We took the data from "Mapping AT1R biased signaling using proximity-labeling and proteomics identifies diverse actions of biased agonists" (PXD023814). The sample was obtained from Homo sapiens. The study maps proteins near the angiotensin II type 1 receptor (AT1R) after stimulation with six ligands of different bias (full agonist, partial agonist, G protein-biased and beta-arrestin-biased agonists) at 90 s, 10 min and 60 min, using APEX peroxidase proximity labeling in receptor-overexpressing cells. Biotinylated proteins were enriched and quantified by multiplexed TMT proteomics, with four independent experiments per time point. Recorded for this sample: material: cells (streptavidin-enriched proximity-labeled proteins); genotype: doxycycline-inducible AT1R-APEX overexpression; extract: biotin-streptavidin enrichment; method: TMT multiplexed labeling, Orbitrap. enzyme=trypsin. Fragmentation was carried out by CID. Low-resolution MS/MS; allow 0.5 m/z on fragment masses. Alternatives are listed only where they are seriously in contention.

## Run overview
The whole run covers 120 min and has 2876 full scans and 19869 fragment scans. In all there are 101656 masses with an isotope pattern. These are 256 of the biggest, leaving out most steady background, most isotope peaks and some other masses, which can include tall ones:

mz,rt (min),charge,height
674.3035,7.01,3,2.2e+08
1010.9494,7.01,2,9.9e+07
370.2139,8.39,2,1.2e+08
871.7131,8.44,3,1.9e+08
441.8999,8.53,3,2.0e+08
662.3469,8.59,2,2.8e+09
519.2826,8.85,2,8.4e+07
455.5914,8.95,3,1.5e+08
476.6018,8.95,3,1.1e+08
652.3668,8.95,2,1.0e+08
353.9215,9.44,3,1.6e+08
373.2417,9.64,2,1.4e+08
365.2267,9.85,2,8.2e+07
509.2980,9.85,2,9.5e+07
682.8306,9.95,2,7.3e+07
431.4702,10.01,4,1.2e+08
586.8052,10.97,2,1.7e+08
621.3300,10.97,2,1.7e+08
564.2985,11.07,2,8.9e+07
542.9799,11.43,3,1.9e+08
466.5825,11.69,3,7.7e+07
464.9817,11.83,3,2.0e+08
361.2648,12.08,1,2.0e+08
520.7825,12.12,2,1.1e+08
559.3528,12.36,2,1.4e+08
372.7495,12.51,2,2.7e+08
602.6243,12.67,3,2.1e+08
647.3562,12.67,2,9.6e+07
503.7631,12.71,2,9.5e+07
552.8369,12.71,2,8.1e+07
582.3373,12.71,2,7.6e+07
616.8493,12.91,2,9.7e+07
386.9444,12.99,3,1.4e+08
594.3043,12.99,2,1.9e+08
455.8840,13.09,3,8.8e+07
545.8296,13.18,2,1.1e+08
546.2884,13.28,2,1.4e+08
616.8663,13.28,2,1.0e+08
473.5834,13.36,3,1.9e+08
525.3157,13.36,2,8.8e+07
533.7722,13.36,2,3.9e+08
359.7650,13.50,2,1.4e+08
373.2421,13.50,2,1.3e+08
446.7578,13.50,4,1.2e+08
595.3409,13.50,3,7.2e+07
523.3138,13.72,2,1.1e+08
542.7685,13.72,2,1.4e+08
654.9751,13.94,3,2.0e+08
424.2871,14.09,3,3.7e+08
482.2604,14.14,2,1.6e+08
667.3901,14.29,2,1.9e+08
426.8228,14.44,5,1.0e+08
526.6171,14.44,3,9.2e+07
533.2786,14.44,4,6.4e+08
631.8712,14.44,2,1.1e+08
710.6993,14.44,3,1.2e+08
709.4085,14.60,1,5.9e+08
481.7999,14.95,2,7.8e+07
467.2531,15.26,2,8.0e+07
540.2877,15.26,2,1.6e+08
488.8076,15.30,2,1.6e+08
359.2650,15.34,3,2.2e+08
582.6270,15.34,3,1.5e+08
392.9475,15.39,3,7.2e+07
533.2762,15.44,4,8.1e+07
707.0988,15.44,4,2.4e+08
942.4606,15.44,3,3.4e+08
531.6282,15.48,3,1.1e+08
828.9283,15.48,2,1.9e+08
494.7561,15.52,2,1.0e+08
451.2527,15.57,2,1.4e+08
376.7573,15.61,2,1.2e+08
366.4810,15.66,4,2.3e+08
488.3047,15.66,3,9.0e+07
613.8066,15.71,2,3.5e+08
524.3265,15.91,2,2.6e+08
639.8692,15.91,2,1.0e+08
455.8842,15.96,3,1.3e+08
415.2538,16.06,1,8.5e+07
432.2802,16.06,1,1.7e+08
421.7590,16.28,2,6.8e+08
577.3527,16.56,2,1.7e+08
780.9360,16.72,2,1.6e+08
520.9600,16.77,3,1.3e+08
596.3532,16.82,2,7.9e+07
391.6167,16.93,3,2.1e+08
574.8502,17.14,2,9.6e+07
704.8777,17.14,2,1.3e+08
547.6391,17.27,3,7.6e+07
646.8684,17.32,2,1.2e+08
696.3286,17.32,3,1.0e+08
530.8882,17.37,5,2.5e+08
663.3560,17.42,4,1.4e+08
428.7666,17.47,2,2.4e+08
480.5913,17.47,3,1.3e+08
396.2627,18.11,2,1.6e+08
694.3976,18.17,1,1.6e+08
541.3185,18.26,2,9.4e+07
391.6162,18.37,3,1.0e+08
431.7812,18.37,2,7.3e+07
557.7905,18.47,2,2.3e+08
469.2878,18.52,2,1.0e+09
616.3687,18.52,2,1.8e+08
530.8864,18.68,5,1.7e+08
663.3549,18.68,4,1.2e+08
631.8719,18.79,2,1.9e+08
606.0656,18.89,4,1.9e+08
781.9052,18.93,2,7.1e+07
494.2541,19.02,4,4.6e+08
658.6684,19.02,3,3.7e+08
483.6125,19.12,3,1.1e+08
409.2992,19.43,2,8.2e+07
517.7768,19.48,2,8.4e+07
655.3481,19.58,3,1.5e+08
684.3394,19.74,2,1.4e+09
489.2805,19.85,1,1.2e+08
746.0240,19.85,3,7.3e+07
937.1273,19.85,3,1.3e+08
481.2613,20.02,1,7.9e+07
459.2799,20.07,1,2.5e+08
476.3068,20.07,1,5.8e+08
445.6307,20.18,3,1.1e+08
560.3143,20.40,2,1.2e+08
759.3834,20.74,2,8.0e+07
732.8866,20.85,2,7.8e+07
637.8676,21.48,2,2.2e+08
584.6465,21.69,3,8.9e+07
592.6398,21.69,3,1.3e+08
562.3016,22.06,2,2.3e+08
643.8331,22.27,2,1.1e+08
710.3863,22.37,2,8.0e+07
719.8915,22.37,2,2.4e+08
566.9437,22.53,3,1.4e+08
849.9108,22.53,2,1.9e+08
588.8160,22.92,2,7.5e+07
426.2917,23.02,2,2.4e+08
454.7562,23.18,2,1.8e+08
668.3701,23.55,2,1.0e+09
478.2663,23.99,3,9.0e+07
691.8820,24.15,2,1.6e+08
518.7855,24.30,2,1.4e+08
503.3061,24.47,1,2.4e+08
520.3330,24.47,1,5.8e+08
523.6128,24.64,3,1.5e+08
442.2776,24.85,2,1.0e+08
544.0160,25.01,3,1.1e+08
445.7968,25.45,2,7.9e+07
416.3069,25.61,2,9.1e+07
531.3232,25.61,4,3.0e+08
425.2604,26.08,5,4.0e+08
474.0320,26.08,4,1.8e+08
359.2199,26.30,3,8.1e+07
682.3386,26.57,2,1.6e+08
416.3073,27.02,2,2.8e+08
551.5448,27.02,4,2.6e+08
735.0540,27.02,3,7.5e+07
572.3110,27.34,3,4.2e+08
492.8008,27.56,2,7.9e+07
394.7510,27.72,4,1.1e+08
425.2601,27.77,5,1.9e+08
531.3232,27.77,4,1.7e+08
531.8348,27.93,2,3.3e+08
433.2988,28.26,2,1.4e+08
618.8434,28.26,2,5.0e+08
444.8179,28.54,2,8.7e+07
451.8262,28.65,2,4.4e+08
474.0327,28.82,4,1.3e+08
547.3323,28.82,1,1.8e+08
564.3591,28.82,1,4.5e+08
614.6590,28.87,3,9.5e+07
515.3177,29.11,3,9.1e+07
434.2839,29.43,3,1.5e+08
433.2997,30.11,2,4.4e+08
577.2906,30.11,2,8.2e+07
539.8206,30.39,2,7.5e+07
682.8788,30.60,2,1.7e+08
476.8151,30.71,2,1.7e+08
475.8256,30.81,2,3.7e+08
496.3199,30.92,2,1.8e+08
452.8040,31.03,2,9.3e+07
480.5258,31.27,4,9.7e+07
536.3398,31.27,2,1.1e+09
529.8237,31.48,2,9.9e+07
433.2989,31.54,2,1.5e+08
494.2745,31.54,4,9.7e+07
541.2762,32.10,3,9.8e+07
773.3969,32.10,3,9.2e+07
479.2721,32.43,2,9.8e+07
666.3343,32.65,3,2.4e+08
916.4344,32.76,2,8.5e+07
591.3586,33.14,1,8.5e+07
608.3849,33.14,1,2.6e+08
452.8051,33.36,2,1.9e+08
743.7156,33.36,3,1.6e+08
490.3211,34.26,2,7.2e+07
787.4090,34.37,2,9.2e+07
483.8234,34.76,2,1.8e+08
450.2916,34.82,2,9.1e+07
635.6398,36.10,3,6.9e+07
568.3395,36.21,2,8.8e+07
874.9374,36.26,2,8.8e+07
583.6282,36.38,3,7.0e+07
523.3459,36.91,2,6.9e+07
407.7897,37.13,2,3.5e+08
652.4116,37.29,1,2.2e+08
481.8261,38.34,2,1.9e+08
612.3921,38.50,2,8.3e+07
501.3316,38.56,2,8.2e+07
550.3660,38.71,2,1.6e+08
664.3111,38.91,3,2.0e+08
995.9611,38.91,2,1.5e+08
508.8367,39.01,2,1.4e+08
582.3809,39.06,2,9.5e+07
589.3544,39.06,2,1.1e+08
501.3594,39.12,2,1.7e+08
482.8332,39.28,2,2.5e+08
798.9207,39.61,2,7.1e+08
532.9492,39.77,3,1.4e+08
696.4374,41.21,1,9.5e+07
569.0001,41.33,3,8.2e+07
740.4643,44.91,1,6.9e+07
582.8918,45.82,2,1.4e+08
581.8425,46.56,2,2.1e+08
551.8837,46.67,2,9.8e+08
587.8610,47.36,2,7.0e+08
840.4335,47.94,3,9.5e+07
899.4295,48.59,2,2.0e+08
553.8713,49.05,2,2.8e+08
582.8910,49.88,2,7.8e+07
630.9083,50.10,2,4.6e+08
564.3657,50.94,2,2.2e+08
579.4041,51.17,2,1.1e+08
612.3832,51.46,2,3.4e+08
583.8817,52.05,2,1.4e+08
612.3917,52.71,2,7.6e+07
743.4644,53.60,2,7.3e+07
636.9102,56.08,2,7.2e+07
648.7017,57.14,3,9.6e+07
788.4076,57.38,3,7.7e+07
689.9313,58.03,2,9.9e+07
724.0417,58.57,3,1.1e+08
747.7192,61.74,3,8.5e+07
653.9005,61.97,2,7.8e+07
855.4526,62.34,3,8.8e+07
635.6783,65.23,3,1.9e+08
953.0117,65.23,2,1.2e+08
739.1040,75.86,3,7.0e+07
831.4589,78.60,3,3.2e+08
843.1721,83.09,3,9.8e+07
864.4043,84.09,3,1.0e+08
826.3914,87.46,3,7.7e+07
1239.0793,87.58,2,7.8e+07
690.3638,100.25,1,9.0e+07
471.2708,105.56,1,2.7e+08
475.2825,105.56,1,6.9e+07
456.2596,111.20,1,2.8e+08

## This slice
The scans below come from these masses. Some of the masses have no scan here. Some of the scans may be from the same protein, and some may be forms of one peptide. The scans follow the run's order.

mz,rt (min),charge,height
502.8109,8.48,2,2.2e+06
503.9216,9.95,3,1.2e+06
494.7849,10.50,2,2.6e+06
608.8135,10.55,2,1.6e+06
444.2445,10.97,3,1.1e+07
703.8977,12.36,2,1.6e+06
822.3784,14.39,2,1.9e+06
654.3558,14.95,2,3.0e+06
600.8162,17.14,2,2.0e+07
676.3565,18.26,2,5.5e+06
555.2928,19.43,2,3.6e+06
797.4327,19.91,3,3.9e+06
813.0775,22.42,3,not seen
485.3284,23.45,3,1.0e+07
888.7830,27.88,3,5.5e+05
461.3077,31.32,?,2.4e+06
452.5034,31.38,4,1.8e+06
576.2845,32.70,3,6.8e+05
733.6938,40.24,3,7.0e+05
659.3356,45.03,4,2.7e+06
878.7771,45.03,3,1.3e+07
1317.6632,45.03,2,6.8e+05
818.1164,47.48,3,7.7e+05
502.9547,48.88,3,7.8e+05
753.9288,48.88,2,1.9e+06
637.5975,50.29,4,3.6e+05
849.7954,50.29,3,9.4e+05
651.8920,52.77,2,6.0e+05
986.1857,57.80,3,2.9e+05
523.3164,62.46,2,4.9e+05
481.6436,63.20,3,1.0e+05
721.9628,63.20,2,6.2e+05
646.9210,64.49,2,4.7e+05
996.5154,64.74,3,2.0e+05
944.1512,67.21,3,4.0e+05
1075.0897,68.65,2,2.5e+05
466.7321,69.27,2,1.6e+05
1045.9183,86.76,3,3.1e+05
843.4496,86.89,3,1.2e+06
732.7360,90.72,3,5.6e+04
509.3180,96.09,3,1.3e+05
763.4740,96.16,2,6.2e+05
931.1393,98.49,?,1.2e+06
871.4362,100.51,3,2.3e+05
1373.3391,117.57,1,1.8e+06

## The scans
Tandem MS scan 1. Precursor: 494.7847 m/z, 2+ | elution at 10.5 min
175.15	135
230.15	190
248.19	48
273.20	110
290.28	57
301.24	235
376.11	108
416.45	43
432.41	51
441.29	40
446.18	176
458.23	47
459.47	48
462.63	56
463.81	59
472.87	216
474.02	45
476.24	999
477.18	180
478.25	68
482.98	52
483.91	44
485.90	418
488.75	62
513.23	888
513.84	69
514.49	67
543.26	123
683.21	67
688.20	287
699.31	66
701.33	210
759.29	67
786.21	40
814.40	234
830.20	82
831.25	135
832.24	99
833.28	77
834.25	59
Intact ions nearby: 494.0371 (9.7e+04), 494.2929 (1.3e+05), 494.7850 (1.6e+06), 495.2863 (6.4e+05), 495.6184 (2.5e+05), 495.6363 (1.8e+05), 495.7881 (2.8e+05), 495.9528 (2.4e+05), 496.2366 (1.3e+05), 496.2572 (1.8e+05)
Fragment annotation: 175.15 is y1 | 476.24 is y4 | 688.20 is y6 | 301.24 is b1 | 513.23 is b3 | 701.33 is b5 | 814.40 is b6 | 458.23 is y4-H2O | 273.20 is a1 | 485.90 is prec-H2O²⁺ | 477.18 is y4 13C
Peptide call: (tmt)-APDSTLR - 95%
From: E3 ubiquitin-protein ligase MGRN1 (MGRN1, O60291)

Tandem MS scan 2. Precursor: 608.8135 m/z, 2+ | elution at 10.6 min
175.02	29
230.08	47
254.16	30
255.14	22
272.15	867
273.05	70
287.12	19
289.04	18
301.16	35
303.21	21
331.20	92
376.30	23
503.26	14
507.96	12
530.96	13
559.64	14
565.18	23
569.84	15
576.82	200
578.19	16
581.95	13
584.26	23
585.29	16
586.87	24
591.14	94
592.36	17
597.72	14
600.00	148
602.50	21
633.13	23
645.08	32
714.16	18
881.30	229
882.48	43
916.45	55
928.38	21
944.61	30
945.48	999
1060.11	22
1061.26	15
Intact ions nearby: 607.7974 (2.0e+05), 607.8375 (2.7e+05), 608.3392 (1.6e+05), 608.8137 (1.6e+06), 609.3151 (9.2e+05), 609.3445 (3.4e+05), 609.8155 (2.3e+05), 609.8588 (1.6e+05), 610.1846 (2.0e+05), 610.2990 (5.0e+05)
Fragment annotation: 175.02 is y1 | 272.15 is y2 | 633.13 is y5 | 916.45 is y8 | 301.16 is b1 | 584.26 is b4 | 945.48 is b7 | 254.16 is y2-H2O | 928.38 is b7-NH3 | 600.00 is prec-H2O²⁺
Peptide call: (tmt)-APGEVM(ox)DPR - 90%
From: Vang-like protein 1 (VANGL1, Q8TAA9)

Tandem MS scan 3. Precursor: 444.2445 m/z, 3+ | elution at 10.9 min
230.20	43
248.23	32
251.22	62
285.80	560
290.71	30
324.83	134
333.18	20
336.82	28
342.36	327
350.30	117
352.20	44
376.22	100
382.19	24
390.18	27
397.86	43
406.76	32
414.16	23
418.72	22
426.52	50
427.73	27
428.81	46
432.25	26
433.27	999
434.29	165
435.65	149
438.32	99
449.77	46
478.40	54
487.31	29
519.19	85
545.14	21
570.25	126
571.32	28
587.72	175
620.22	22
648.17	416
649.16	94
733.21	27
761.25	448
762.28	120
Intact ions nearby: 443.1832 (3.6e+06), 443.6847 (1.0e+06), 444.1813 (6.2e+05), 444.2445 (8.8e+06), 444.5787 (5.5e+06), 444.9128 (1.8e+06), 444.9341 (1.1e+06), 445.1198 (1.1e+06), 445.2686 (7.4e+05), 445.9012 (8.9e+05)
Fragment annotation: 376.22 is y1 | 433.27 is y2 | 570.25 is y3 | 285.80 is y3²⁺ | 342.36 is y4²⁺ | 406.76 is y5²⁺ | 390.18 is b1 | 519.19 is b2 | 648.17 is b3 | 324.83 is b3²⁺ | 761.25 is b4 | 449.77 is b5²⁺ | 478.40 is b6²⁺ | 620.22 is a3 | 438.32 is prec-H2O³⁺ | 434.29 is y2 13C | 571.32 is y3 13C | 649.16 is b3 13C | 762.28 is b4 13C
Peptide call: (tmt)-C(cam)EELHGK(tmt) - 99%
From: Transforming acidic coiled-coil-containing protein 3 (TACC3, Q9Y6A5)

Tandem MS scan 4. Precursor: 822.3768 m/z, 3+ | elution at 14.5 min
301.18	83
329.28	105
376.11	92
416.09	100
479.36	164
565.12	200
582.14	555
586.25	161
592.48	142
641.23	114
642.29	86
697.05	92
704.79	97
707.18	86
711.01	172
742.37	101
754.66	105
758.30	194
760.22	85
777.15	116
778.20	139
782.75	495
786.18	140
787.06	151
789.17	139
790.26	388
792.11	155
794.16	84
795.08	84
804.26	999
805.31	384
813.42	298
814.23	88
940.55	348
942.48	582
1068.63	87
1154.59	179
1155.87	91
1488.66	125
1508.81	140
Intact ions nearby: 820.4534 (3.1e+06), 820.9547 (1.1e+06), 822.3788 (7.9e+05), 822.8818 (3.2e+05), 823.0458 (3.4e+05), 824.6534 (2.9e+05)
Fragment annotation: 582.14 is y4 | 697.05 is y5 | 754.66 is y13²⁺ | 940.55 is y17²⁺ | 329.28 is b1 | 586.25 is b3 | 479.36 is b7²⁺ | 704.79 is b12²⁺ | 942.48 is b16²⁺ | 565.12 is y4-NH3 | 301.18 is a1
Peptide call: (tmt)-VQEGSARPPSAVAC(cam)EDC(cam)SC(cam)R - 85%
From: 2-(3-amino-3-carboxypropyl)histidine synthase subunit 1 (DPH1, Q9BZG8)

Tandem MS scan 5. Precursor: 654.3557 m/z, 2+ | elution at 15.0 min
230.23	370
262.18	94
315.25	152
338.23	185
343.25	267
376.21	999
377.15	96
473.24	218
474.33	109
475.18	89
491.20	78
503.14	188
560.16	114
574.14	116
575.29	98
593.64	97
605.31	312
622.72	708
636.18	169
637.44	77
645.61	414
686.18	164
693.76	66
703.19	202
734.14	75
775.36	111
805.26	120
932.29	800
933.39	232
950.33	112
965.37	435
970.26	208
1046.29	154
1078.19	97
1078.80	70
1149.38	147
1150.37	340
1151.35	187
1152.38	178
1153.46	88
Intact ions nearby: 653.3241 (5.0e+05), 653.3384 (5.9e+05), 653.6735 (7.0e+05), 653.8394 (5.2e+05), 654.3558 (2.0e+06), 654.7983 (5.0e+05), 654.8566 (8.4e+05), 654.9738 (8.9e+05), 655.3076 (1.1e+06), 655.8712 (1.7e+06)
Fragment annotation: 376.21 is y1 | 491.20 is y2 | 605.31 is y3 | 734.14 is y4 | 805.26 is y5 | 965.37 is y6 | 343.25 is b1 | 503.14 is b2 | 574.14 is b3 | 703.19 is b4 | 932.29 is b6 | 473.24 is y2-H2O | 315.25 is a1 | 645.61 is prec-H2O²⁺ | 377.15 is y1 13C | 933.39 is b6 13C
Peptide call: (tmt)-IC(cam)AENDK(tmt) - 99%
From: E3 ubiquitin-protein ligase CBL (CBL, P22681) (or a close relative)

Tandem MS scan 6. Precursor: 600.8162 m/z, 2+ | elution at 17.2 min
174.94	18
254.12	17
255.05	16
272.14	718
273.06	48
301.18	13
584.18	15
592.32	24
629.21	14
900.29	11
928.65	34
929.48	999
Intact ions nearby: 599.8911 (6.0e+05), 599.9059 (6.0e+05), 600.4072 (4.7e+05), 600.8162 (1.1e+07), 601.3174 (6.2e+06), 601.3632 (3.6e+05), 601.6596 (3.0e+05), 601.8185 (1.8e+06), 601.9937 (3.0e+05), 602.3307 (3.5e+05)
Compared with scan 2, this peptide measures about 15.99 Da lighter. Shared peaks include that scan's b1, b4 and y2. Shifted by that mass: scan 2's b7 to 929.48.
Fragment annotation: 272.14 is y2 | 301.18 is b1 | 584.18 is b4 | 929.48 is b7 | 254.12 is y2-H2O
Peptide call: (tmt)-APGEVMDPR - 99%
From: Vang-like protein 1 (VANGL1, Q8TAA9)

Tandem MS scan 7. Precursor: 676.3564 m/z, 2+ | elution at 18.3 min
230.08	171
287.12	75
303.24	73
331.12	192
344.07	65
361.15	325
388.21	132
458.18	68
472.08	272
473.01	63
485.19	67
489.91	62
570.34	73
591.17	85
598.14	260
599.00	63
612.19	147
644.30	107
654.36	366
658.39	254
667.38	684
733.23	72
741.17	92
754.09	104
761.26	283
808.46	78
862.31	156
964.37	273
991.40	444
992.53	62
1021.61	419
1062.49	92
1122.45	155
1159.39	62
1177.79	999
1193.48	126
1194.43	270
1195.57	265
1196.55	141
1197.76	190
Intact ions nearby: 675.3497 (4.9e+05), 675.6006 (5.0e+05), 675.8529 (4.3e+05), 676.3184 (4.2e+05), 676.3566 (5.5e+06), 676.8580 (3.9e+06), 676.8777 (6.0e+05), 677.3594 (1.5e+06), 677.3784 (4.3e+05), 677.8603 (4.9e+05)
Fragment annotation: 361.15 is y3 | 489.91 is y4 | 591.17 is y5 | 754.09 is y6 | 964.37 is y8 | 1021.61 is y9 | 331.12 is b1 | 388.21 is b2 | 485.19 is b3 | 598.14 is b4 | 761.26 is b5 | 862.31 is b6 | 991.40 is b7 | 1062.49 is b8 | 1177.79 is b9 | 344.07 is y3-NH3 | 472.08 is y4-H2O | 287.12 is y5-H2O²⁺ | 1159.39 is b9-H2O | 303.24 is a1 | 570.34 is a4 | 733.23 is a5 | 667.38 is prec-H2O²⁺ | 599.00 is b4 13C | 992.53 is b7 13C
Peptide call: (tmt)-TGPLYTEADR - 99%
From: Pleckstrin homology domain-containing family A member 5 (PLEKHA5, Q9HAU0)

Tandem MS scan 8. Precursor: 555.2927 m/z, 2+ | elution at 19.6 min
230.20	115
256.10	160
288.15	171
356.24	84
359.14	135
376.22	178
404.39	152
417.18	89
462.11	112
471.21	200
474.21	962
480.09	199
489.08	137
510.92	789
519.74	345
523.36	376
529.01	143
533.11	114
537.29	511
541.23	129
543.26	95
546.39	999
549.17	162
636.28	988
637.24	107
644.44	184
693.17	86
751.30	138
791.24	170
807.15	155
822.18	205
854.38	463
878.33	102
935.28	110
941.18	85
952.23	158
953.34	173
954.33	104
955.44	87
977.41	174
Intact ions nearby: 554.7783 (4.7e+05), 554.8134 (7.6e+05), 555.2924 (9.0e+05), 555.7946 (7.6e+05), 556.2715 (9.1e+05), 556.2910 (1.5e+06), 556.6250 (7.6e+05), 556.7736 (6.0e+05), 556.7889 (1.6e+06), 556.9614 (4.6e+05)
Fragment annotation: 523.36 is y5 | 636.28 is y6 | 751.30 is y7 | 376.22 is y7²⁺ | 359.14 is b1 | 474.21 is b2 | 644.44 is b4 | 791.24 is b5 | 878.33 is b6 | 935.28 is b7 | 546.39 is prec-H2O²⁺ | 637.24 is y6 13C
Peptide call: (tmt)-EDLGFSGR - 99%
From: Prosaposin receptor GPR37 (GPR37, O15354)

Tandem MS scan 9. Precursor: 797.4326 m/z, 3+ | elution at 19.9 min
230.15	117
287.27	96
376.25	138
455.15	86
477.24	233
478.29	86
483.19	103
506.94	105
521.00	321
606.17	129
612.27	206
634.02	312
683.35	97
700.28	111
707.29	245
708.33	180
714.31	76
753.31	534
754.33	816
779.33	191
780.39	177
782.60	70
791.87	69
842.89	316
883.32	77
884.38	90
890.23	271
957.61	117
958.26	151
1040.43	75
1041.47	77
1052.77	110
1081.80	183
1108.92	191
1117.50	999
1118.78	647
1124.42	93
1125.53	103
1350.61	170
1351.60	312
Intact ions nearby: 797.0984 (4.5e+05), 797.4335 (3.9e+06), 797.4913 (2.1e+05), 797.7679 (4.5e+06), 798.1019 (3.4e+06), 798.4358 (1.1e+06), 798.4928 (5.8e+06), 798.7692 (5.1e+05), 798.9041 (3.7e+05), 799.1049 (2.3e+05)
Fragment annotation: 376.25 is y1 | 477.24 is y2 | 606.17 is y3 | 707.29 is y4 | 1124.42 is y7 | 1350.61 is y9 | 890.23 is y11²⁺ | 1052.77 is y14²⁺ | 287.27 is b1 | 483.19 is b3 | 612.27 is b4 | 683.35 is b5 | 1040.43 is b6 | 521.00 is b6²⁺ | 634.02 is b8²⁺ | 714.31 is b9²⁺ | 842.89 is b11²⁺ | 957.61 is b13²⁺ | 455.15 is a3 | 884.38 is b12-NH3²⁺ or b12-H2O²⁺ | 478.29 is y2 13C
Peptide call: (tmt)-GPVEAK(tmt)PEC(cam)QETETK(tmt) - 99%
From: Neural cell adhesion molecule 1 (NCAM1, P13591)

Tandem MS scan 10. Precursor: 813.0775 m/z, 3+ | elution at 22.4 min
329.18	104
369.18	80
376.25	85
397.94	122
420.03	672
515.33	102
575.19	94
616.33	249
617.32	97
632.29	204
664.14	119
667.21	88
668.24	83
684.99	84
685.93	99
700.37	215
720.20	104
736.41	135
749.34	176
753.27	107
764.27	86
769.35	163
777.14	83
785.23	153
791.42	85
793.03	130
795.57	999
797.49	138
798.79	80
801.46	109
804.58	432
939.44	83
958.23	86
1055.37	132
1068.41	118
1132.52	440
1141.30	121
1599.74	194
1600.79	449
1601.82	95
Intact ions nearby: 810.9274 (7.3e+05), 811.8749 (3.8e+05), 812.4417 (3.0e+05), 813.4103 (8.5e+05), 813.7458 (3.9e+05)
Fragment annotation: 420.03 is y7²⁺ | 1055.37 is y19²⁺ | 329.18 is b1 | 515.33 is b3 | 616.33 is b4 | 939.44 is b7 | 1068.41 is b8 | 1599.74 is b13 | 1132.52 is b19²⁺ | 791.42 is b13-H2O²⁺ | 617.32 is b4 13C
Peptide call: (tmt)-VSVTPPEESQNSDTPPRPDR - 90%
From: Tyrosine-protein phosphatase non-receptor type 12 (PTPN12, Q05209)

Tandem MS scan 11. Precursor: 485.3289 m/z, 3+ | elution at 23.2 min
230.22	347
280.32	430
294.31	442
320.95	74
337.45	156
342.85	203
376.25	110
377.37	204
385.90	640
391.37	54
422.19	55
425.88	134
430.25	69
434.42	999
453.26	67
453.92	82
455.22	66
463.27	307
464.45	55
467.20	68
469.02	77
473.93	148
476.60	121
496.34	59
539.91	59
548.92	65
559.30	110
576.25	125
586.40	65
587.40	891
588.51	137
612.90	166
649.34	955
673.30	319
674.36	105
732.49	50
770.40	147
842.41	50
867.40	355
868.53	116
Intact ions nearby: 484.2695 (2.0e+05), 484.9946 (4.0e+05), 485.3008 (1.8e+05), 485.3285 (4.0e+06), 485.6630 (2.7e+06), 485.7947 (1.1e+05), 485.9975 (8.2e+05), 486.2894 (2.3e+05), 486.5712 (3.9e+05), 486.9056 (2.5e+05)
Fragment annotation: 376.25 is y1 | 463.27 is y2 | 576.25 is y3 | 673.30 is y4 | 337.45 is y4²⁺ | 770.40 is y5 | 385.90 is y5²⁺ | 867.40 is y6 | 434.42 is y6²⁺ | 587.40 is b1 | 294.31 is b1²⁺ | 342.85 is b2²⁺ | 391.37 is b3²⁺ | 496.34 is b5²⁺ | 539.91 is b6²⁺ | 559.30 is a1 or y3-NH3 | 464.45 is y2 13C | 588.51 is b1 13C | 674.36 is y4 13C | 868.53 is y6 13C
Peptide call: (tmt)-K(tmt)PPPISK(tmt) - 99%
From: NHS-like protein 1 (NHSL1, Q5SYE7) (or a close relative)

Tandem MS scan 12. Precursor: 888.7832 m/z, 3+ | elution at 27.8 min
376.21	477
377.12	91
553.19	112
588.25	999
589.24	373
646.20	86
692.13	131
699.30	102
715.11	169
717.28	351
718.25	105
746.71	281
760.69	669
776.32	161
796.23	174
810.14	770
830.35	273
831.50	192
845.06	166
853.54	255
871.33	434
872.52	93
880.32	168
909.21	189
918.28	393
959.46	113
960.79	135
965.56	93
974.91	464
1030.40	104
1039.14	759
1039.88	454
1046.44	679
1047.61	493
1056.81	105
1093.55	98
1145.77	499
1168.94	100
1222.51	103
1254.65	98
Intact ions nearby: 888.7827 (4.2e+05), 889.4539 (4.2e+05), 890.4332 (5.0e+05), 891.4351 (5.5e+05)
Fragment annotation: 376.21 is y1 | 588.25 is y3 | 717.28 is y4 | 830.35 is y5 | 959.46 is y6 | 1046.44 is y7 | 1056.81 is y17²⁺ | 1168.94 is y19²⁺ | 553.19 is b3 | 1093.55 is b9 | 1222.51 is b10 | 692.13 is b11²⁺ | 760.69 is b12²⁺ | 810.14 is b13²⁺ | 853.54 is b14²⁺ | 918.28 is b15²⁺ | 974.91 is b16²⁺ | 1039.14 is b17²⁺ | 699.30 is y4-H2O | 776.32 is b6-H2O | 965.56 is b16-H2O²⁺ | 1030.40 is b17-H2O²⁺ or b17-NH3²⁺ | 377.12 is y1 13C | 589.24 is y3 13C | 718.25 is y4 13C | 1047.61 is y7 13C
Peptide call: (tmt)-VHSPSGAVEEC(cam)HVSELEPDK(tmt) - 99%
From: Filamin-B (FLNB, O75369)

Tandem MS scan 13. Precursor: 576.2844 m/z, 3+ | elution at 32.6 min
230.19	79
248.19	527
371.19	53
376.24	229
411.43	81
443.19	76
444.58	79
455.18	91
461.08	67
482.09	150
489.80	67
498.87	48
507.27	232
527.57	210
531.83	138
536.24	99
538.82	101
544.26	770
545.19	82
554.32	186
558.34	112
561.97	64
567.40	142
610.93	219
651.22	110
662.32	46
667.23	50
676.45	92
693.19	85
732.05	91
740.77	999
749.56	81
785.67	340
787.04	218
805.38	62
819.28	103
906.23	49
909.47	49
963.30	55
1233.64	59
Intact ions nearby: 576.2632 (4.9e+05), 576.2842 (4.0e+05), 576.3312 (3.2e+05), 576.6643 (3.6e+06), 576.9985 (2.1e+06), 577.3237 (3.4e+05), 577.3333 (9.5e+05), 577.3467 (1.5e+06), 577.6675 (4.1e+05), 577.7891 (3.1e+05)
Fragment annotation: 376.24 is y1 | 536.24 is y2 | 651.22 is y3 | 411.43 is y5²⁺ | 461.08 is y6²⁺ | 561.97 is y8²⁺ | 906.23 is b6 | 963.30 is b7 | 482.09 is b7²⁺ | 538.82 is b8²⁺ | 676.45 is b10²⁺ | 1233.64 is y9-H2O | 444.58 is b6-H2O²⁺ | 667.23 is b10-H2O²⁺
Peptide call: (tmt)-DMEDSVGLDC(cam)K(tmt) - 90%
From: Vang-like protein 1 (VANGL1, Q8TAA9)

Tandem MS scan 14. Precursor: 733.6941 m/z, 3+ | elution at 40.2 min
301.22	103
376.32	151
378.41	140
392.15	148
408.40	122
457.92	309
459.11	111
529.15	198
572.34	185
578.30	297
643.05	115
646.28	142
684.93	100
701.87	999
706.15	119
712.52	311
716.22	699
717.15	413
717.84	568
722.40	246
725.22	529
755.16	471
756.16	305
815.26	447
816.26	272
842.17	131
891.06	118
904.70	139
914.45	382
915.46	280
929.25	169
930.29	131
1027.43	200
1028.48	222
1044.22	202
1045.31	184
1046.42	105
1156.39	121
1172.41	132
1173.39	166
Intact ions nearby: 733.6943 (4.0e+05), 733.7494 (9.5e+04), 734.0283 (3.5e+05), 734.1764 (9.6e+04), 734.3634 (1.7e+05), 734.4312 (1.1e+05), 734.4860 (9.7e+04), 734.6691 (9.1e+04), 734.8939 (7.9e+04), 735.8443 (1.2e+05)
Fragment annotation: 392.15 is y3 | 529.15 is y4 | 755.16 is y6 | 378.41 is y6²⁺ | 842.17 is y7 | 929.25 is y8 | 1044.22 is y9 | 1172.41 is y10 | 643.05 is y11²⁺ | 301.22 is b1 | 572.34 is b4 | 815.26 is b6 | 457.92 is b7²⁺ | 1027.43 is b8 | 904.70 is b15²⁺ | 914.45 is b7 or y16²⁺ | 816.26 is b6 13C
Peptide call: (tmt)-AASIENVLQDSSPEHC(cam)GR - 99%
From: E3 ubiquitin-protein ligase MGRN1 (MGRN1, O60291)

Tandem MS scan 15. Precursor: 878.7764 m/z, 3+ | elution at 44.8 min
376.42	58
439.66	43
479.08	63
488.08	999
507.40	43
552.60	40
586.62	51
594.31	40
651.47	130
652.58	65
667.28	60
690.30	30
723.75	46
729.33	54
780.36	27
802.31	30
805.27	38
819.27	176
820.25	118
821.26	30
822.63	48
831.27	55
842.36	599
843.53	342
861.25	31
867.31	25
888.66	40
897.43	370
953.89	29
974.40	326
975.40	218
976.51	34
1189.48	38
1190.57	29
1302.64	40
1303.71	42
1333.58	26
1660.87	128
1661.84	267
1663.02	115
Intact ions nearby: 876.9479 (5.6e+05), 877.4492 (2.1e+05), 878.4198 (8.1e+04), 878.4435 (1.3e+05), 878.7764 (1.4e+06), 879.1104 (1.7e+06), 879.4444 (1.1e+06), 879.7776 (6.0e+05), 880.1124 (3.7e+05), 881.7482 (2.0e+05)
Fragment annotation: 376.42 is y1 | 507.40 is y2 | 594.31 is y3 | 651.47 is y4 | 780.36 is y5 | 974.40 is y7 | 488.08 is y7²⁺ | 552.60 is y8²⁺ | 723.75 is y11²⁺ | 805.27 is y12²⁺ | 897.43 is y14²⁺ | 953.89 is y15²⁺ | 729.33 is b4 | 842.36 is b5 | 1189.48 is b8 | 1302.64 is b9 | 1660.87 is b12 | 831.27 is b12²⁺ | 652.58 is y4 13C | 843.53 is b5 13C | 975.40 is y7 13C | 1190.57 is b8 13C
Peptide call: (tmt)-NQQEIPSYLNDEPPEGSMK(tmt) - 99%
From: Transmembrane protein 263 (TMEM263, Q8WUH6)

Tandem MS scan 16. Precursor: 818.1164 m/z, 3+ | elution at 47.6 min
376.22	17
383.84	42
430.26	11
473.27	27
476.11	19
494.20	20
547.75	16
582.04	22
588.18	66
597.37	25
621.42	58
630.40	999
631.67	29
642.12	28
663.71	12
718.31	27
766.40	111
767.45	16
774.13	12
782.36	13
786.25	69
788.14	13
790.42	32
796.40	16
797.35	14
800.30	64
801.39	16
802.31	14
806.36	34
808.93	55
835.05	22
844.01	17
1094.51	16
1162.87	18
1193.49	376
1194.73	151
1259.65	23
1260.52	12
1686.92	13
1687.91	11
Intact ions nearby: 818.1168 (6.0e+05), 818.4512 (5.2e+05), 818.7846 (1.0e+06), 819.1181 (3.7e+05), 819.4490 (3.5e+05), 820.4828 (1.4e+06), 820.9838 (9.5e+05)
Fragment annotation: 376.22 is y1 | 473.27 is y2 | 766.40 is y5 | 383.84 is y5²⁺ | 582.04 is y9²⁺ | 1259.65 is y10 | 630.40 is y10²⁺ | 808.93 is y13²⁺ | 642.12 is b4 | 1193.49 is b9 | 597.37 is b9²⁺ | 621.42 is y10-H2O²⁺ | 588.18 is b9-H2O²⁺ | 835.05 is b14-H2O²⁺ | 767.45 is y5 13C | 1260.52 is y10 13C
Peptide call: (tmt)-EGPEPPEEVPPPTTPPVPK(tmt) - 90%
From: Protein PRRC2A (PRRC2A, P48634)

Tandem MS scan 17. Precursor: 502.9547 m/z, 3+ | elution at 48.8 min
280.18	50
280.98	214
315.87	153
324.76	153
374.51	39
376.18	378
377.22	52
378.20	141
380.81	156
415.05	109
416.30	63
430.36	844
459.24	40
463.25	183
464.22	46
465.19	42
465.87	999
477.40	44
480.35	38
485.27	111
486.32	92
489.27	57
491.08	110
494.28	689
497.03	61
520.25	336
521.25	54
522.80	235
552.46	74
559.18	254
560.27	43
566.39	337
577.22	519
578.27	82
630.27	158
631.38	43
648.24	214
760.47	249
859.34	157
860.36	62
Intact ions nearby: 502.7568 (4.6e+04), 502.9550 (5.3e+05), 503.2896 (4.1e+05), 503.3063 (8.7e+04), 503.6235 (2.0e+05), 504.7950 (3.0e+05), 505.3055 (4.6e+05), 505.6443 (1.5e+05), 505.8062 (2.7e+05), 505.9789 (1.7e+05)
Fragment annotation: 376.18 is y1 | 463.25 is y2 | 520.25 is y3 | 577.22 is y4 | 648.24 is y5 | 324.76 is y5²⁺ | 416.30 is b1 | 760.47 is b4 | 380.81 is b4²⁺ | 859.34 is b5 | 430.36 is b5²⁺ | 465.87 is b6²⁺ | 494.28 is b7²⁺ | 522.80 is b8²⁺ | 566.39 is b9²⁺ | 559.18 is y4-H2O | 485.27 is b7-H2O²⁺ | 459.24 is a2 | 497.03 is prec-H2O³⁺ | 377.22 is y1 13C | 464.22 is y2 13C | 521.25 is y3 13C | 578.27 is y4 13C
Peptide call: (tmt)-WAC(cam)LVAGGSK(tmt) - 99%
From: Adhesion G protein-coupled receptor E5 (ADGRE5, P48960)

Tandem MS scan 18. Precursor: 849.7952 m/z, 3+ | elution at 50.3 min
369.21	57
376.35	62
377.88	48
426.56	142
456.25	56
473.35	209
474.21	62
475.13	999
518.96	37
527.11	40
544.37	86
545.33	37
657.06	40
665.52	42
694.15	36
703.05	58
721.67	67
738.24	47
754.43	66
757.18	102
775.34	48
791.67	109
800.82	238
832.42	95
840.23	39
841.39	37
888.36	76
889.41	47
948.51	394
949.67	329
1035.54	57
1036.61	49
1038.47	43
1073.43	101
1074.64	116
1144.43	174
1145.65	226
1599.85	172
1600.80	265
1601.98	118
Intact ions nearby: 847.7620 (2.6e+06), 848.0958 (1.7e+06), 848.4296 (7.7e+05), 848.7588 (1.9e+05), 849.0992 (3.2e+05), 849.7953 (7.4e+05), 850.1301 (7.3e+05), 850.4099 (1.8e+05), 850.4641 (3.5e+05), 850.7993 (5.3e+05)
Fragment annotation: 376.35 is y1 | 473.35 is y2 | 544.37 is y3 | 754.43 is y5 | 377.88 is y5²⁺ | 426.56 is y6²⁺ | 948.51 is y7 | 475.13 is y7²⁺ | 1035.54 is y8 | 775.34 is b5 | 888.36 is b6 | 1073.43 is b8 | 1144.43 is b9 | 1599.85 is b14 | 800.82 is b14²⁺ | 1038.47 is b19²⁺ | 456.25 is y2-NH3 | 757.18 is b5-H2O or b13²⁺ | 791.67 is b14-H2O²⁺ or b14-NH3²⁺ | 474.21 is y2 13C | 545.33 is y3 13C | 889.41 is b6 13C
Peptide call: (tmt)-TDDDVIGQAPAEASPPPIAPK(tmt) - 99%
From: Cordon-bleu protein-like 1 (COBLL1, Q53SF7)

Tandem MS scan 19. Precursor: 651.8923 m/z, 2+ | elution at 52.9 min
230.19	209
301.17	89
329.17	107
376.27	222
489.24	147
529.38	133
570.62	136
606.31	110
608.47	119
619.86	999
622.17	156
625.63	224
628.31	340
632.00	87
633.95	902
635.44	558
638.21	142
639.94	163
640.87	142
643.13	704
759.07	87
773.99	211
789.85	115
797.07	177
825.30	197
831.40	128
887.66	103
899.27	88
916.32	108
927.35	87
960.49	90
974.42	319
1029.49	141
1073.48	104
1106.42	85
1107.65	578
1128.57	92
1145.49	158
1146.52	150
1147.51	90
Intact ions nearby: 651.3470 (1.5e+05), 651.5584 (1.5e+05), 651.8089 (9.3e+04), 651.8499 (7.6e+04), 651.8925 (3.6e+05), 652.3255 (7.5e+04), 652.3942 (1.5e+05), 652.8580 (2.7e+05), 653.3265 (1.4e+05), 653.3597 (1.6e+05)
Fragment annotation: 974.42 is y8 | 329.17 is b1 | 529.38 is b3 | 628.31 is b4 | 916.32 is b6 | 1029.49 is b7 | 1128.57 is b8 | 301.17 is a1 | 643.13 is prec-H2O²⁺
Peptide call: (tmt)-VSLVC(cam)QIVR - 95%
From: Dedicator of cytokinesis protein 5 (DOCK5, Q9H7D0)

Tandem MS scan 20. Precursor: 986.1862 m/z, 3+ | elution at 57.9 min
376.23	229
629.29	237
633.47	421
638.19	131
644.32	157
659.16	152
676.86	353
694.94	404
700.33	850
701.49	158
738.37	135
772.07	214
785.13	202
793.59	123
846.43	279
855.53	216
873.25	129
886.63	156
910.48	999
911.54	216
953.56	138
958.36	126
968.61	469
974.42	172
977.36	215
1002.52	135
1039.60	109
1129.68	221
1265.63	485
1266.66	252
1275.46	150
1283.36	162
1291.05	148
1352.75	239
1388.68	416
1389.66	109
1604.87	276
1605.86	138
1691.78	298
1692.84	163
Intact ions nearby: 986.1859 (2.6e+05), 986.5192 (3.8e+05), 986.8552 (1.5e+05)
Fragment annotation: 376.23 is y1 | 700.33 is y4 | 910.48 is y6 | 1039.60 is y7 | 1265.63 is y9 | 633.47 is y9²⁺ | 1352.75 is y10 | 676.86 is y10²⁺ | 785.13 is y12²⁺ | 644.32 is b4 | 873.25 is b6 | 1002.52 is b7 | 1275.46 is b10 | 1388.68 is b11 | 694.94 is b11²⁺ | 738.37 is b12²⁺ | 1604.87 is b13 | 1691.78 is b14 | 846.43 is b14²⁺ | 855.53 is b6-H2O | 974.42 is a7 | 701.49 is y4 13C | 911.54 is y6 13C | 1266.66 is y9 13C | 1389.66 is b11 13C | 1605.86 is b13 13C | 1692.84 is b14 13C
Peptide call: (tmt)-ETAIQTEDSAISESPEEPLPNLK(tmt) - 99%
From: Cordon-bleu protein-like 1 (COBLL1, Q53SF7)

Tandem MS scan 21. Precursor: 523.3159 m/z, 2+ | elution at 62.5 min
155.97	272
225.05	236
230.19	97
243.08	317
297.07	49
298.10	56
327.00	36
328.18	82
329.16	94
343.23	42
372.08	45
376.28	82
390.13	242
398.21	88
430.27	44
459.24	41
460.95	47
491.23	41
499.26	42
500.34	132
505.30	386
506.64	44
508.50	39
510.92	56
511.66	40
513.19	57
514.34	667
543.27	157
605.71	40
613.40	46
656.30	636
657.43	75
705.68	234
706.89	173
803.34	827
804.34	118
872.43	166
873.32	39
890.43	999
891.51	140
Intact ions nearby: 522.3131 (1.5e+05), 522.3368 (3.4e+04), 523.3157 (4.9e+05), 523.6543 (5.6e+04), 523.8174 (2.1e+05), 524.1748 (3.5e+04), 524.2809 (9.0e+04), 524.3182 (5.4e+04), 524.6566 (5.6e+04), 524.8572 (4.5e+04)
Fragment annotation: 155.97 is y1 | 243.08 is y2 | 390.13 is y3 | 343.23 is b1 | 430.27 is b2 | 543.27 is b3 | 656.30 is b4 | 803.34 is b5 | 890.43 is b6 | 225.05 is y2-H2O | 372.08 is y3-H2O | 872.43 is b6-H2O | 514.34 is prec-H2O²⁺ | 657.43 is b4 13C | 804.34 is b5 13C | 873.32 is b6-H2O 13C | 891.51 is b6 13C
Peptide call: (tmt)-LSLIFSH - 99%
From: E3 ubiquitin-protein ligase CBL (CBL, P22681) (or a close relative)

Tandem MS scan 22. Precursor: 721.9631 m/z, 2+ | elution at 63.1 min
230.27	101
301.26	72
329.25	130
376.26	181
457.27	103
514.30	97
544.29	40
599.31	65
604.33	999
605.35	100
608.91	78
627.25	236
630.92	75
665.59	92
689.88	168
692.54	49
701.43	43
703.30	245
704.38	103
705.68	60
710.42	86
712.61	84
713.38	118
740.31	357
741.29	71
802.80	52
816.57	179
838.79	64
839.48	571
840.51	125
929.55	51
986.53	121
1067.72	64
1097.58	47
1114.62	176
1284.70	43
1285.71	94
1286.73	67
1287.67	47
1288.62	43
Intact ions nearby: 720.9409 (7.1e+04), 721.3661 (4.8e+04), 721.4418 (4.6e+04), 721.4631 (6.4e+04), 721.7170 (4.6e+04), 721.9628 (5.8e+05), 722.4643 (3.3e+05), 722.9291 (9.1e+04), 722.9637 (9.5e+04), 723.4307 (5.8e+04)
Fragment annotation: 376.26 is y1 | 604.33 is y3 | 703.30 is y4 | 816.57 is y5 | 929.55 is y6 | 986.53 is y7 | 1114.62 is y8 | 329.25 is b1 | 457.27 is b2 | 514.30 is b3 | 627.25 is b4 | 740.31 is b5 | 839.48 is b6 | 1067.72 is b8 | 1097.58 is y8-NH3 | 301.26 is a1 | 599.31 is a4 | 605.35 is y3 13C | 704.38 is y4 13C | 741.29 is b5 13C | 840.51 is b6 13C
Peptide call: (tmt)-VQGLLVPMK(tmt) - 99%
From: Nuclear pore complex protein Nup214 (NUP214, P35658)

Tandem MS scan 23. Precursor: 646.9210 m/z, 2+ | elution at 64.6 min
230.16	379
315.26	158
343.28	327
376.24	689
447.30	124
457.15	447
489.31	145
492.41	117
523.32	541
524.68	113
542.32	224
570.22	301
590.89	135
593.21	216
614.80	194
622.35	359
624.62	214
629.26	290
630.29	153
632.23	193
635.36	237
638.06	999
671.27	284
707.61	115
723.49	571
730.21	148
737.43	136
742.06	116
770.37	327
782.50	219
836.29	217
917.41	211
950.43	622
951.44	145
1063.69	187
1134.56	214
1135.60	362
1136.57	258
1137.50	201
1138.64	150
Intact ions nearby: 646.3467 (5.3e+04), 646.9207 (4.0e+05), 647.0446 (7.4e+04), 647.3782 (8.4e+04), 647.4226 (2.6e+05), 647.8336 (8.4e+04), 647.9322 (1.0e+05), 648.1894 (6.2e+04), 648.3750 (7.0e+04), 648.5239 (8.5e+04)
Fragment annotation: 376.24 is y1 | 523.32 is y2 | 622.35 is y3 | 723.49 is y4 | 836.29 is y5 | 950.43 is y6 | 343.28 is b1 | 457.15 is b2 | 570.22 is b3 | 671.27 is b4 | 770.37 is b5 | 917.41 is b6 | 315.26 is a1 | 542.32 is a3 | 638.06 is prec-H2O²⁺ | 951.44 is y6 13C
Peptide call: (tmt)-INLTVFK(tmt) - 99%
From: Zinc finger CCCH domain-containing protein 7A (ZC3H7A, Q8IWR0)

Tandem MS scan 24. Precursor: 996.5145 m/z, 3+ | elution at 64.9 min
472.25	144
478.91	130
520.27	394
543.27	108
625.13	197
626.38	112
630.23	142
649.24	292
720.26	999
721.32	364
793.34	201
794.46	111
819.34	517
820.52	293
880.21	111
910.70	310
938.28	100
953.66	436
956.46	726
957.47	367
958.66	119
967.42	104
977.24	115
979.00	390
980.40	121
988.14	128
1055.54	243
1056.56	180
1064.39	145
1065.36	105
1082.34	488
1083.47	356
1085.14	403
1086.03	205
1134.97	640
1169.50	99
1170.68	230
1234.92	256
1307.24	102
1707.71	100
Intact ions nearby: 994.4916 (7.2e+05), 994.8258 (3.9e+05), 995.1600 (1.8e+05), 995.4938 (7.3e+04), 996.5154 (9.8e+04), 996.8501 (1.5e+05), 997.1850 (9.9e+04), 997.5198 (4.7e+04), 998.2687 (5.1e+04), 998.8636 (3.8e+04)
Fragment annotation: 520.27 is y3 | 649.24 is y4 | 720.26 is y5 | 819.34 is y6 | 956.46 is y7 | 478.91 is y7²⁺ | 1055.54 is y8 | 953.66 is y16²⁺ | 472.25 is b2 | 543.27 is b3 | 630.23 is b4 | 793.34 is b5 | 880.21 is b6 | 1082.34 is b8 | 910.70 is b15²⁺ | 1085.14 is b18²⁺ | 1134.97 is b19²⁺ | 1234.92 is b21²⁺ | 988.14 is y17-H2O²⁺ | 1064.39 is b8-H2O | 967.42 is a7 or b16²⁺ | 721.32 is y5 13C | 794.46 is b5 13C | 820.52 is y6 13C | 957.47 is y7 13C | 1056.56 is y8 13C | 1065.36 is b8-H2O 13C | 1083.47 is b8 13C
Peptide call: (tmt)-LEASYSDSPPGEEDLLVHVAEGSK(tmt) - 99%
From: Autophagy-related protein 9A (ATG9A, Q7Z3C6)

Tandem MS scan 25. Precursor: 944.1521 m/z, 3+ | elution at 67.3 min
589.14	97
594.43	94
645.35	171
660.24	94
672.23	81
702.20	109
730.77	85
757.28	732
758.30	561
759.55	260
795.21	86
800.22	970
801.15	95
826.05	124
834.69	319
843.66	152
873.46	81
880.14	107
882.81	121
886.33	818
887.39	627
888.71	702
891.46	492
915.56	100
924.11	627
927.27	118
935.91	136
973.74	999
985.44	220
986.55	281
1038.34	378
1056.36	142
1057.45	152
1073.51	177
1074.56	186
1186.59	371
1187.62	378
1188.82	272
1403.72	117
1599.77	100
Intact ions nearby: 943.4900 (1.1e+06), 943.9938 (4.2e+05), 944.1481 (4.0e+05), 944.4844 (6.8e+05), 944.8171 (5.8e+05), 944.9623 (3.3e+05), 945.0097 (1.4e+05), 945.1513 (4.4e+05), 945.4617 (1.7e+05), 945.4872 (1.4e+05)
Fragment annotation: 660.24 is y6 | 757.28 is y7 | 886.33 is y8 | 985.44 is y9 | 1056.36 is y10 | 645.35 is b4 | 873.46 is b6 | 1073.51 is b8 | 1186.59 is b9 | 730.77 is b12²⁺ | 795.21 is b13²⁺
Peptide call: (tmt)-IQSSPMTVISEGEGEAVEPVDSIAR - 90%
From: NHS-like protein 1 (NHSL1, Q5SYE7)

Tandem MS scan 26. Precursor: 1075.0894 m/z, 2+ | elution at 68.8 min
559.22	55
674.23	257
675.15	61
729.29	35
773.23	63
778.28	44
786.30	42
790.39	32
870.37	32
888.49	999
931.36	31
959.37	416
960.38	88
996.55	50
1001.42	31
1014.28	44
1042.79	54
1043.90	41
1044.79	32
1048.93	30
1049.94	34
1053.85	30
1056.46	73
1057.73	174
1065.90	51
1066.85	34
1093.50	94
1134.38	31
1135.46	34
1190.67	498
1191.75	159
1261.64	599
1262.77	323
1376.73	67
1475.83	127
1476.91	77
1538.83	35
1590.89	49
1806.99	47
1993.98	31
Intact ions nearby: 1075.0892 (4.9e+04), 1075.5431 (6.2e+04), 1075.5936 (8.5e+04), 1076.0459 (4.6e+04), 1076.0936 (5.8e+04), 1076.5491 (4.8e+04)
Fragment annotation: 729.29 is y7 | 786.30 is y8 | 996.55 is y10 | 1093.50 is y11 | 1190.67 is y12 | 1261.64 is y13 | 1376.73 is y14 | 1475.83 is y15 | 1590.89 is y16 | 1806.99 is y18 | 559.22 is b3 | 674.23 is b4 | 773.23 is b5 | 888.49 is b6 | 959.37 is b7 | 1056.46 is b8 | 870.37 is b6-H2O | 1135.46 is b9-H2O | 931.36 is a7 | 675.15 is b4 13C | 960.38 is b7 13C | 1191.75 is y12 13C | 1262.77 is y13 13C | 1476.91 is y15 13C
Peptide call: (tmt)-LSEDVDAPPPLGGAELALR - 99%
From: E3 ubiquitin-protein ligase MGRN1 (MGRN1, O60291)

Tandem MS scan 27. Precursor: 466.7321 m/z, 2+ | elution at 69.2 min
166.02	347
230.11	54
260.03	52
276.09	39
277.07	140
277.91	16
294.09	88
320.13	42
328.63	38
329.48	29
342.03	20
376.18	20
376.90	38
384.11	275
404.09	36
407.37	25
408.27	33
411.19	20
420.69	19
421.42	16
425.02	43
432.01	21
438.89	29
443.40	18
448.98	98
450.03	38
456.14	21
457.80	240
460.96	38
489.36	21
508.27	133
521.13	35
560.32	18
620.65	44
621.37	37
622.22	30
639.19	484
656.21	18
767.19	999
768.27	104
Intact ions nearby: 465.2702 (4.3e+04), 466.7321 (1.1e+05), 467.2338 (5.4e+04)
Fragment annotation: nothing assigned
Peptide call: none found

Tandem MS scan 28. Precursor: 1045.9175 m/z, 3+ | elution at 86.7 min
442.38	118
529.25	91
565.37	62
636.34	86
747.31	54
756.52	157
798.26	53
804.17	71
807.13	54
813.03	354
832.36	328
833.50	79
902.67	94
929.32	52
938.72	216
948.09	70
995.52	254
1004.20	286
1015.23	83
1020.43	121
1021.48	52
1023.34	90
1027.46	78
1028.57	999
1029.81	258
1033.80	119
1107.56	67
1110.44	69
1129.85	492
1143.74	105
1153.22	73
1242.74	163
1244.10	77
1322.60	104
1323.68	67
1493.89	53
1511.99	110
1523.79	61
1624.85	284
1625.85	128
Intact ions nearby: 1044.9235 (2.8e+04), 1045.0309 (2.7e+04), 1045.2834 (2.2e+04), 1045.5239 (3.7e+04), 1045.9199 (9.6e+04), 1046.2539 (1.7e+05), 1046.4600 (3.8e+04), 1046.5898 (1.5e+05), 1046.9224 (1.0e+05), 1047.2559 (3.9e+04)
Fragment annotation: 636.34 is y3 | 832.36 is y5 | 1028.57 is y7 | 1129.85 is y8 | 565.37 is y8²⁺ | 1242.74 is y9 | 1511.99 is y12 | 756.52 is y12²⁺ | 807.13 is y13²⁺ | 1015.23 is y17²⁺ | 442.38 is b2 | 529.25 is b3 | 1020.43 is b8 | 1107.56 is b9 | 1322.60 is b11 | 1523.79 is b13 | 1624.85 is b14 | 813.03 is b14²⁺ | 1004.20 is b18²⁺ | 1493.89 is y12-H2O | 938.72 is b17-H2O²⁺ | 1143.74 is b21-H2O²⁺ | 833.50 is y5 13C | 1021.48 is b8 13C | 1323.68 is b11 13C | 1625.85 is b14 13C
Peptide call: (tmt)-VISPSSGYSSQSNTPTALTPVPVFLK(tmt) - 90%
From: NHS-like protein 1 (NHSL1, Q5SYE7)

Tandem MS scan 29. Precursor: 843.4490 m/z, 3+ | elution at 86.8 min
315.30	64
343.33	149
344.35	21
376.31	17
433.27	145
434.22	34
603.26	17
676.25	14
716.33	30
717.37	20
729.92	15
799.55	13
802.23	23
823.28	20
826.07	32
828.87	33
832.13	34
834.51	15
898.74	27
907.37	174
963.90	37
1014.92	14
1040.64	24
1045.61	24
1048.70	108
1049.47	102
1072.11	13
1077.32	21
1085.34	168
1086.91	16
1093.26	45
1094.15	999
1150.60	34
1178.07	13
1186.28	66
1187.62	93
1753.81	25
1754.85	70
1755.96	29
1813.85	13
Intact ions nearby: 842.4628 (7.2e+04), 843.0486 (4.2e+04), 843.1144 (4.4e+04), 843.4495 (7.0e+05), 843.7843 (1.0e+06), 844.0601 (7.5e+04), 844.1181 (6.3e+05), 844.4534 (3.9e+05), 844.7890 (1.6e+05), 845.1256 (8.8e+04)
Fragment annotation: nothing assigned
Peptide call: no confident match

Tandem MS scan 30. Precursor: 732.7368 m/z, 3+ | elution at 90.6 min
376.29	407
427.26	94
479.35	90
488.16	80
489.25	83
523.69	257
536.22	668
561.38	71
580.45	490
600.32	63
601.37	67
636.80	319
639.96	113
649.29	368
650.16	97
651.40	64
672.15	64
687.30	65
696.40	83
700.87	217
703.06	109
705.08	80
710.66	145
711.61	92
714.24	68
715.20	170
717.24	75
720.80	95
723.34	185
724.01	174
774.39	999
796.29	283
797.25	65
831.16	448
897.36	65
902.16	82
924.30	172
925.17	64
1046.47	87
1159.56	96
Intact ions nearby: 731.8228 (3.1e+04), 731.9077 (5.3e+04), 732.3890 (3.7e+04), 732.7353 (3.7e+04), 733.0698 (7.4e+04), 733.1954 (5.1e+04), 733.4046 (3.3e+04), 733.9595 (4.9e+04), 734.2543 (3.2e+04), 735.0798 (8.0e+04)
Fragment annotation: 376.29 is y1 | 536.22 is y2 | 649.29 is y3 | 796.29 is y4 | 924.30 is y5 | 488.16 is b8²⁺ | 1046.47 is b9 | 523.69 is b9²⁺ | 1159.56 is b10 | 580.45 is b10²⁺ | 636.80 is b11²⁺ | 700.87 is b12²⁺ | 774.39 is b13²⁺ | 831.16 is b14²⁺ | 600.32 is b3-H2O | 479.35 is b8-H2O²⁺ | 902.16 is b15-H2O²⁺ | 650.16 is y3 13C | 797.25 is y4 13C | 925.17 is y5 13C
Peptide call: (tmt)-EVC(cam)GAGTAAILQFLC(cam)K(tmt) - 90%
From: E3 ubiquitin-protein ligase LRSAM1 (LRSAM1, Q6UWE0)

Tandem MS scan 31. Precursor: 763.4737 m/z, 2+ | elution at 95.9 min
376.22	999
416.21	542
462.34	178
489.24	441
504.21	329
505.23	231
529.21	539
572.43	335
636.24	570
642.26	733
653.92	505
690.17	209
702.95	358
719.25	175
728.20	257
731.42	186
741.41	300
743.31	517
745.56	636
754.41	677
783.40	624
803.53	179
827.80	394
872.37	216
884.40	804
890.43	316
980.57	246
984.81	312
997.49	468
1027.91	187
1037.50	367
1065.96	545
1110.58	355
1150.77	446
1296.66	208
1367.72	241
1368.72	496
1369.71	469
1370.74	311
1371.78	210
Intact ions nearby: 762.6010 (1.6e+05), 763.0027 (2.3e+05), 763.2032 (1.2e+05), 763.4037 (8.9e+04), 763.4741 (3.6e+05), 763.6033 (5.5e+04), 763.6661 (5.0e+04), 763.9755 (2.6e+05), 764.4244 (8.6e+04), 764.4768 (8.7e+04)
Fragment annotation: 376.22 is y1 | 489.24 is y2 | 636.24 is y3 | 783.40 is y4 | 884.40 is y5 | 997.49 is y6 | 1110.58 is y7 | 416.21 is b2 | 529.21 is b3 | 642.26 is b4 | 743.31 is b5 | 890.43 is b6 | 1037.50 is b7 | 980.57 is y6-NH3 | 872.37 is b6-H2O | 754.41 is prec-H2O²⁺
Peptide call: (tmt)-GELLTFFLK(tmt) - 99%
From: Adenylate cyclase type 3 (ADCY3, O60266)

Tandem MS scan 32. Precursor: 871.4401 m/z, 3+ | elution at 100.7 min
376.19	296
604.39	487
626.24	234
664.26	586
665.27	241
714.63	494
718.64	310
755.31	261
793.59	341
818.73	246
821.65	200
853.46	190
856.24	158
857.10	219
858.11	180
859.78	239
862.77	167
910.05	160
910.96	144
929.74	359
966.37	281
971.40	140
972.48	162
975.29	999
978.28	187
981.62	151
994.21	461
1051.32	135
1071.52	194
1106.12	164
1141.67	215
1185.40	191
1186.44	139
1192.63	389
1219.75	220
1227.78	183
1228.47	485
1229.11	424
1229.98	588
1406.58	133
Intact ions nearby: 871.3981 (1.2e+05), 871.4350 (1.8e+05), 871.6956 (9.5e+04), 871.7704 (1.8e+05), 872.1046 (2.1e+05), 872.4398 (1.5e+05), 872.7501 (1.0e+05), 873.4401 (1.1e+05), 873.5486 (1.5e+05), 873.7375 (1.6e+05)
Fragment annotation: 376.19 is y1 | 626.24 is y3 | 755.31 is y4 | 971.40 is y6 | 1185.40 is y8 | 818.73 is y12²⁺ | 975.29 is y15²⁺ | 1106.12 is y17²⁺ | 1141.67 is y18²⁺ | 664.26 is b4 | 714.63 is b11²⁺ | 821.65 is b13²⁺ | 929.74 is b15²⁺ | 994.21 is b16²⁺ | 966.37 is y15-NH3²⁺ or y15-H2O²⁺ | 665.27 is b4 13C | 1186.44 is y8 13C
Peptide call: (tmt)-TAFDEAIAELDTLSEESYK(tmt) and a sodium ion in place of a proton (+21.982 Da), position not fixed by the fragments - 90%
From: 14-3-3 protein zeta/delta (YWHAZ, P63104)

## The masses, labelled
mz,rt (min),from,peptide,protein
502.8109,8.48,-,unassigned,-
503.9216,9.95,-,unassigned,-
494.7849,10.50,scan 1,(tmt)-APDSTLR,MGRN1
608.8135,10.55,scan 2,(tmt)-APGEVM(ox)DPR,VANGL1
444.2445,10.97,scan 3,(tmt)-C(cam)EELHGK(tmt),TACC3
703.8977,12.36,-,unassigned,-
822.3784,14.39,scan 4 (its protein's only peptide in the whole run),(tmt)-VQEGSARPPSAVAC(cam)EDC(cam)SC(cam)R,DPH1 (rests on one peptide)
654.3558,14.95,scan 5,(tmt)-IC(cam)AENDK(tmt),CBL (or a close relative)
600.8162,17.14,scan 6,(tmt)-APGEVMDPR,VANGL1
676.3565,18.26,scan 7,(tmt)-TGPLYTEADR,PLEKHA5
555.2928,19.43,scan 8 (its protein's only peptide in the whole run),(tmt)-EDLGFSGR,GPR37 (rests on one peptide)
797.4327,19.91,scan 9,(tmt)-GPVEAK(tmt)PEC(cam)QETETK(tmt),NCAM1
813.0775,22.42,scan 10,(tmt)-VSVTPPEESQNSDTPPRPDR,PTPN12
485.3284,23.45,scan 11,(tmt)-K(tmt)PPPISK(tmt),NHSL1 (or a close relative)
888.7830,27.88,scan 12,(tmt)-VHSPSGAVEEC(cam)HVSELEPDK(tmt),FLNB
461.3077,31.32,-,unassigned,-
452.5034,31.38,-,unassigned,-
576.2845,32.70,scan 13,(tmt)-DMEDSVGLDC(cam)K(tmt),VANGL1
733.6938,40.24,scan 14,(tmt)-AASIENVLQDSSPEHC(cam)GR,MGRN1
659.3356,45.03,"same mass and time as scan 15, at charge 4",(tmt)-NQQEIPSYLNDEPPEGSMK(tmt),TMEM263
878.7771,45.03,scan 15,(tmt)-NQQEIPSYLNDEPPEGSMK(tmt),TMEM263
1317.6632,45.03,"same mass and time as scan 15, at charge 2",(tmt)-NQQEIPSYLNDEPPEGSMK(tmt),TMEM263
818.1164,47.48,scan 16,(tmt)-EGPEPPEEVPPPTTPPVPK(tmt),PRRC2A
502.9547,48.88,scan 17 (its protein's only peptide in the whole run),(tmt)-WAC(cam)LVAGGSK(tmt),ADGRE5 (rests on one peptide)
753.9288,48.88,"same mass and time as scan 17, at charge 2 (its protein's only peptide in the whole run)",(tmt)-WAC(cam)LVAGGSK(tmt),ADGRE5 (rests on one peptide)
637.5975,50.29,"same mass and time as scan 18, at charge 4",(tmt)-TDDDVIGQAPAEASPPPIAPK(tmt),COBLL1
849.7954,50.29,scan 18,(tmt)-TDDDVIGQAPAEASPPPIAPK(tmt),COBLL1
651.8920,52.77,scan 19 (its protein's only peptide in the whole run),(tmt)-VSLVC(cam)QIVR,DOCK5 (rests on one peptide)
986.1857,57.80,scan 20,(tmt)-ETAIQTEDSAISESPEEPLPNLK(tmt),COBLL1
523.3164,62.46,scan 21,(tmt)-LSLIFSH,CBL (or a close relative)
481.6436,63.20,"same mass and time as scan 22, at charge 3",(tmt)-VQGLLVPMK(tmt),NUP214
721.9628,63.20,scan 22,(tmt)-VQGLLVPMK(tmt),NUP214
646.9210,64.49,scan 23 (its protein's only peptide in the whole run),(tmt)-INLTVFK(tmt),ZC3H7A (rests on one peptide)
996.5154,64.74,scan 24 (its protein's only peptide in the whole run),(tmt)-LEASYSDSPPGEEDLLVHVAEGSK(tmt),ATG9A (rests on one peptide)
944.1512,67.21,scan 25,(tmt)-IQSSPMTVISEGEGEAVEPVDSIAR,NHSL1
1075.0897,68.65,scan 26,(tmt)-LSEDVDAPPPLGGAELALR,MGRN1
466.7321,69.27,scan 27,unassigned,-
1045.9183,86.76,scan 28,(tmt)-VISPSSGYSSQSNTPTALTPVPVFLK(tmt),NHSL1
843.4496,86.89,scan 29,unassigned,-
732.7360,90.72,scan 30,(tmt)-EVC(cam)GAGTAAILQFLC(cam)K(tmt),LRSAM1
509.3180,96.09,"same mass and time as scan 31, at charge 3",(tmt)-GELLTFFLK(tmt),ADCY3
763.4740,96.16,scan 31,(tmt)-GELLTFFLK(tmt),ADCY3
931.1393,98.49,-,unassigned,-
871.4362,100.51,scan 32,(tmt)-TAFDEAIAELDTLSEESYK(tmt) with a sodium ion in place of a proton (+21.982 Da); the site is not settled,YWHAZ
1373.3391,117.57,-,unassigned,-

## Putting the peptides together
- Scans 1, 14 and 26: 3 peptides of E3 ubiquitin-protein ligase MGRN1 (MGRN1, O60291). These scans cover residues 450-456, 470-488 and 513-530 of its 552 residues.
- Scans 2, 6 and 13: 2 peptides of Vang-like protein 1 (VANGL1, Q8TAA9). These scans cover residues 98-108 and 383-391 of its 524 residues.
- Scans 5 and 21: 2 peptides of E3 ubiquitin-protein ligase CBL (CBL, P22681). These scans cover residues 154-160 and 383-389 of its 906 residues. Each could also come from a close relative.
- Scans 11, 25 and 28: 3 peptides of NHS-like protein 1 (NHSL1, Q5SYE7). These scans cover residues 849-874, 1195-1201 and 1521-1545 of its 1610 residues. 1 of the peptides could also come from a close relative.
- Scans 18 and 20: 2 peptides of Cordon-bleu protein-like 1 (COBLL1, Q53SF7). These scans cover residues 775-797 and 934-954 of its 1128 residues.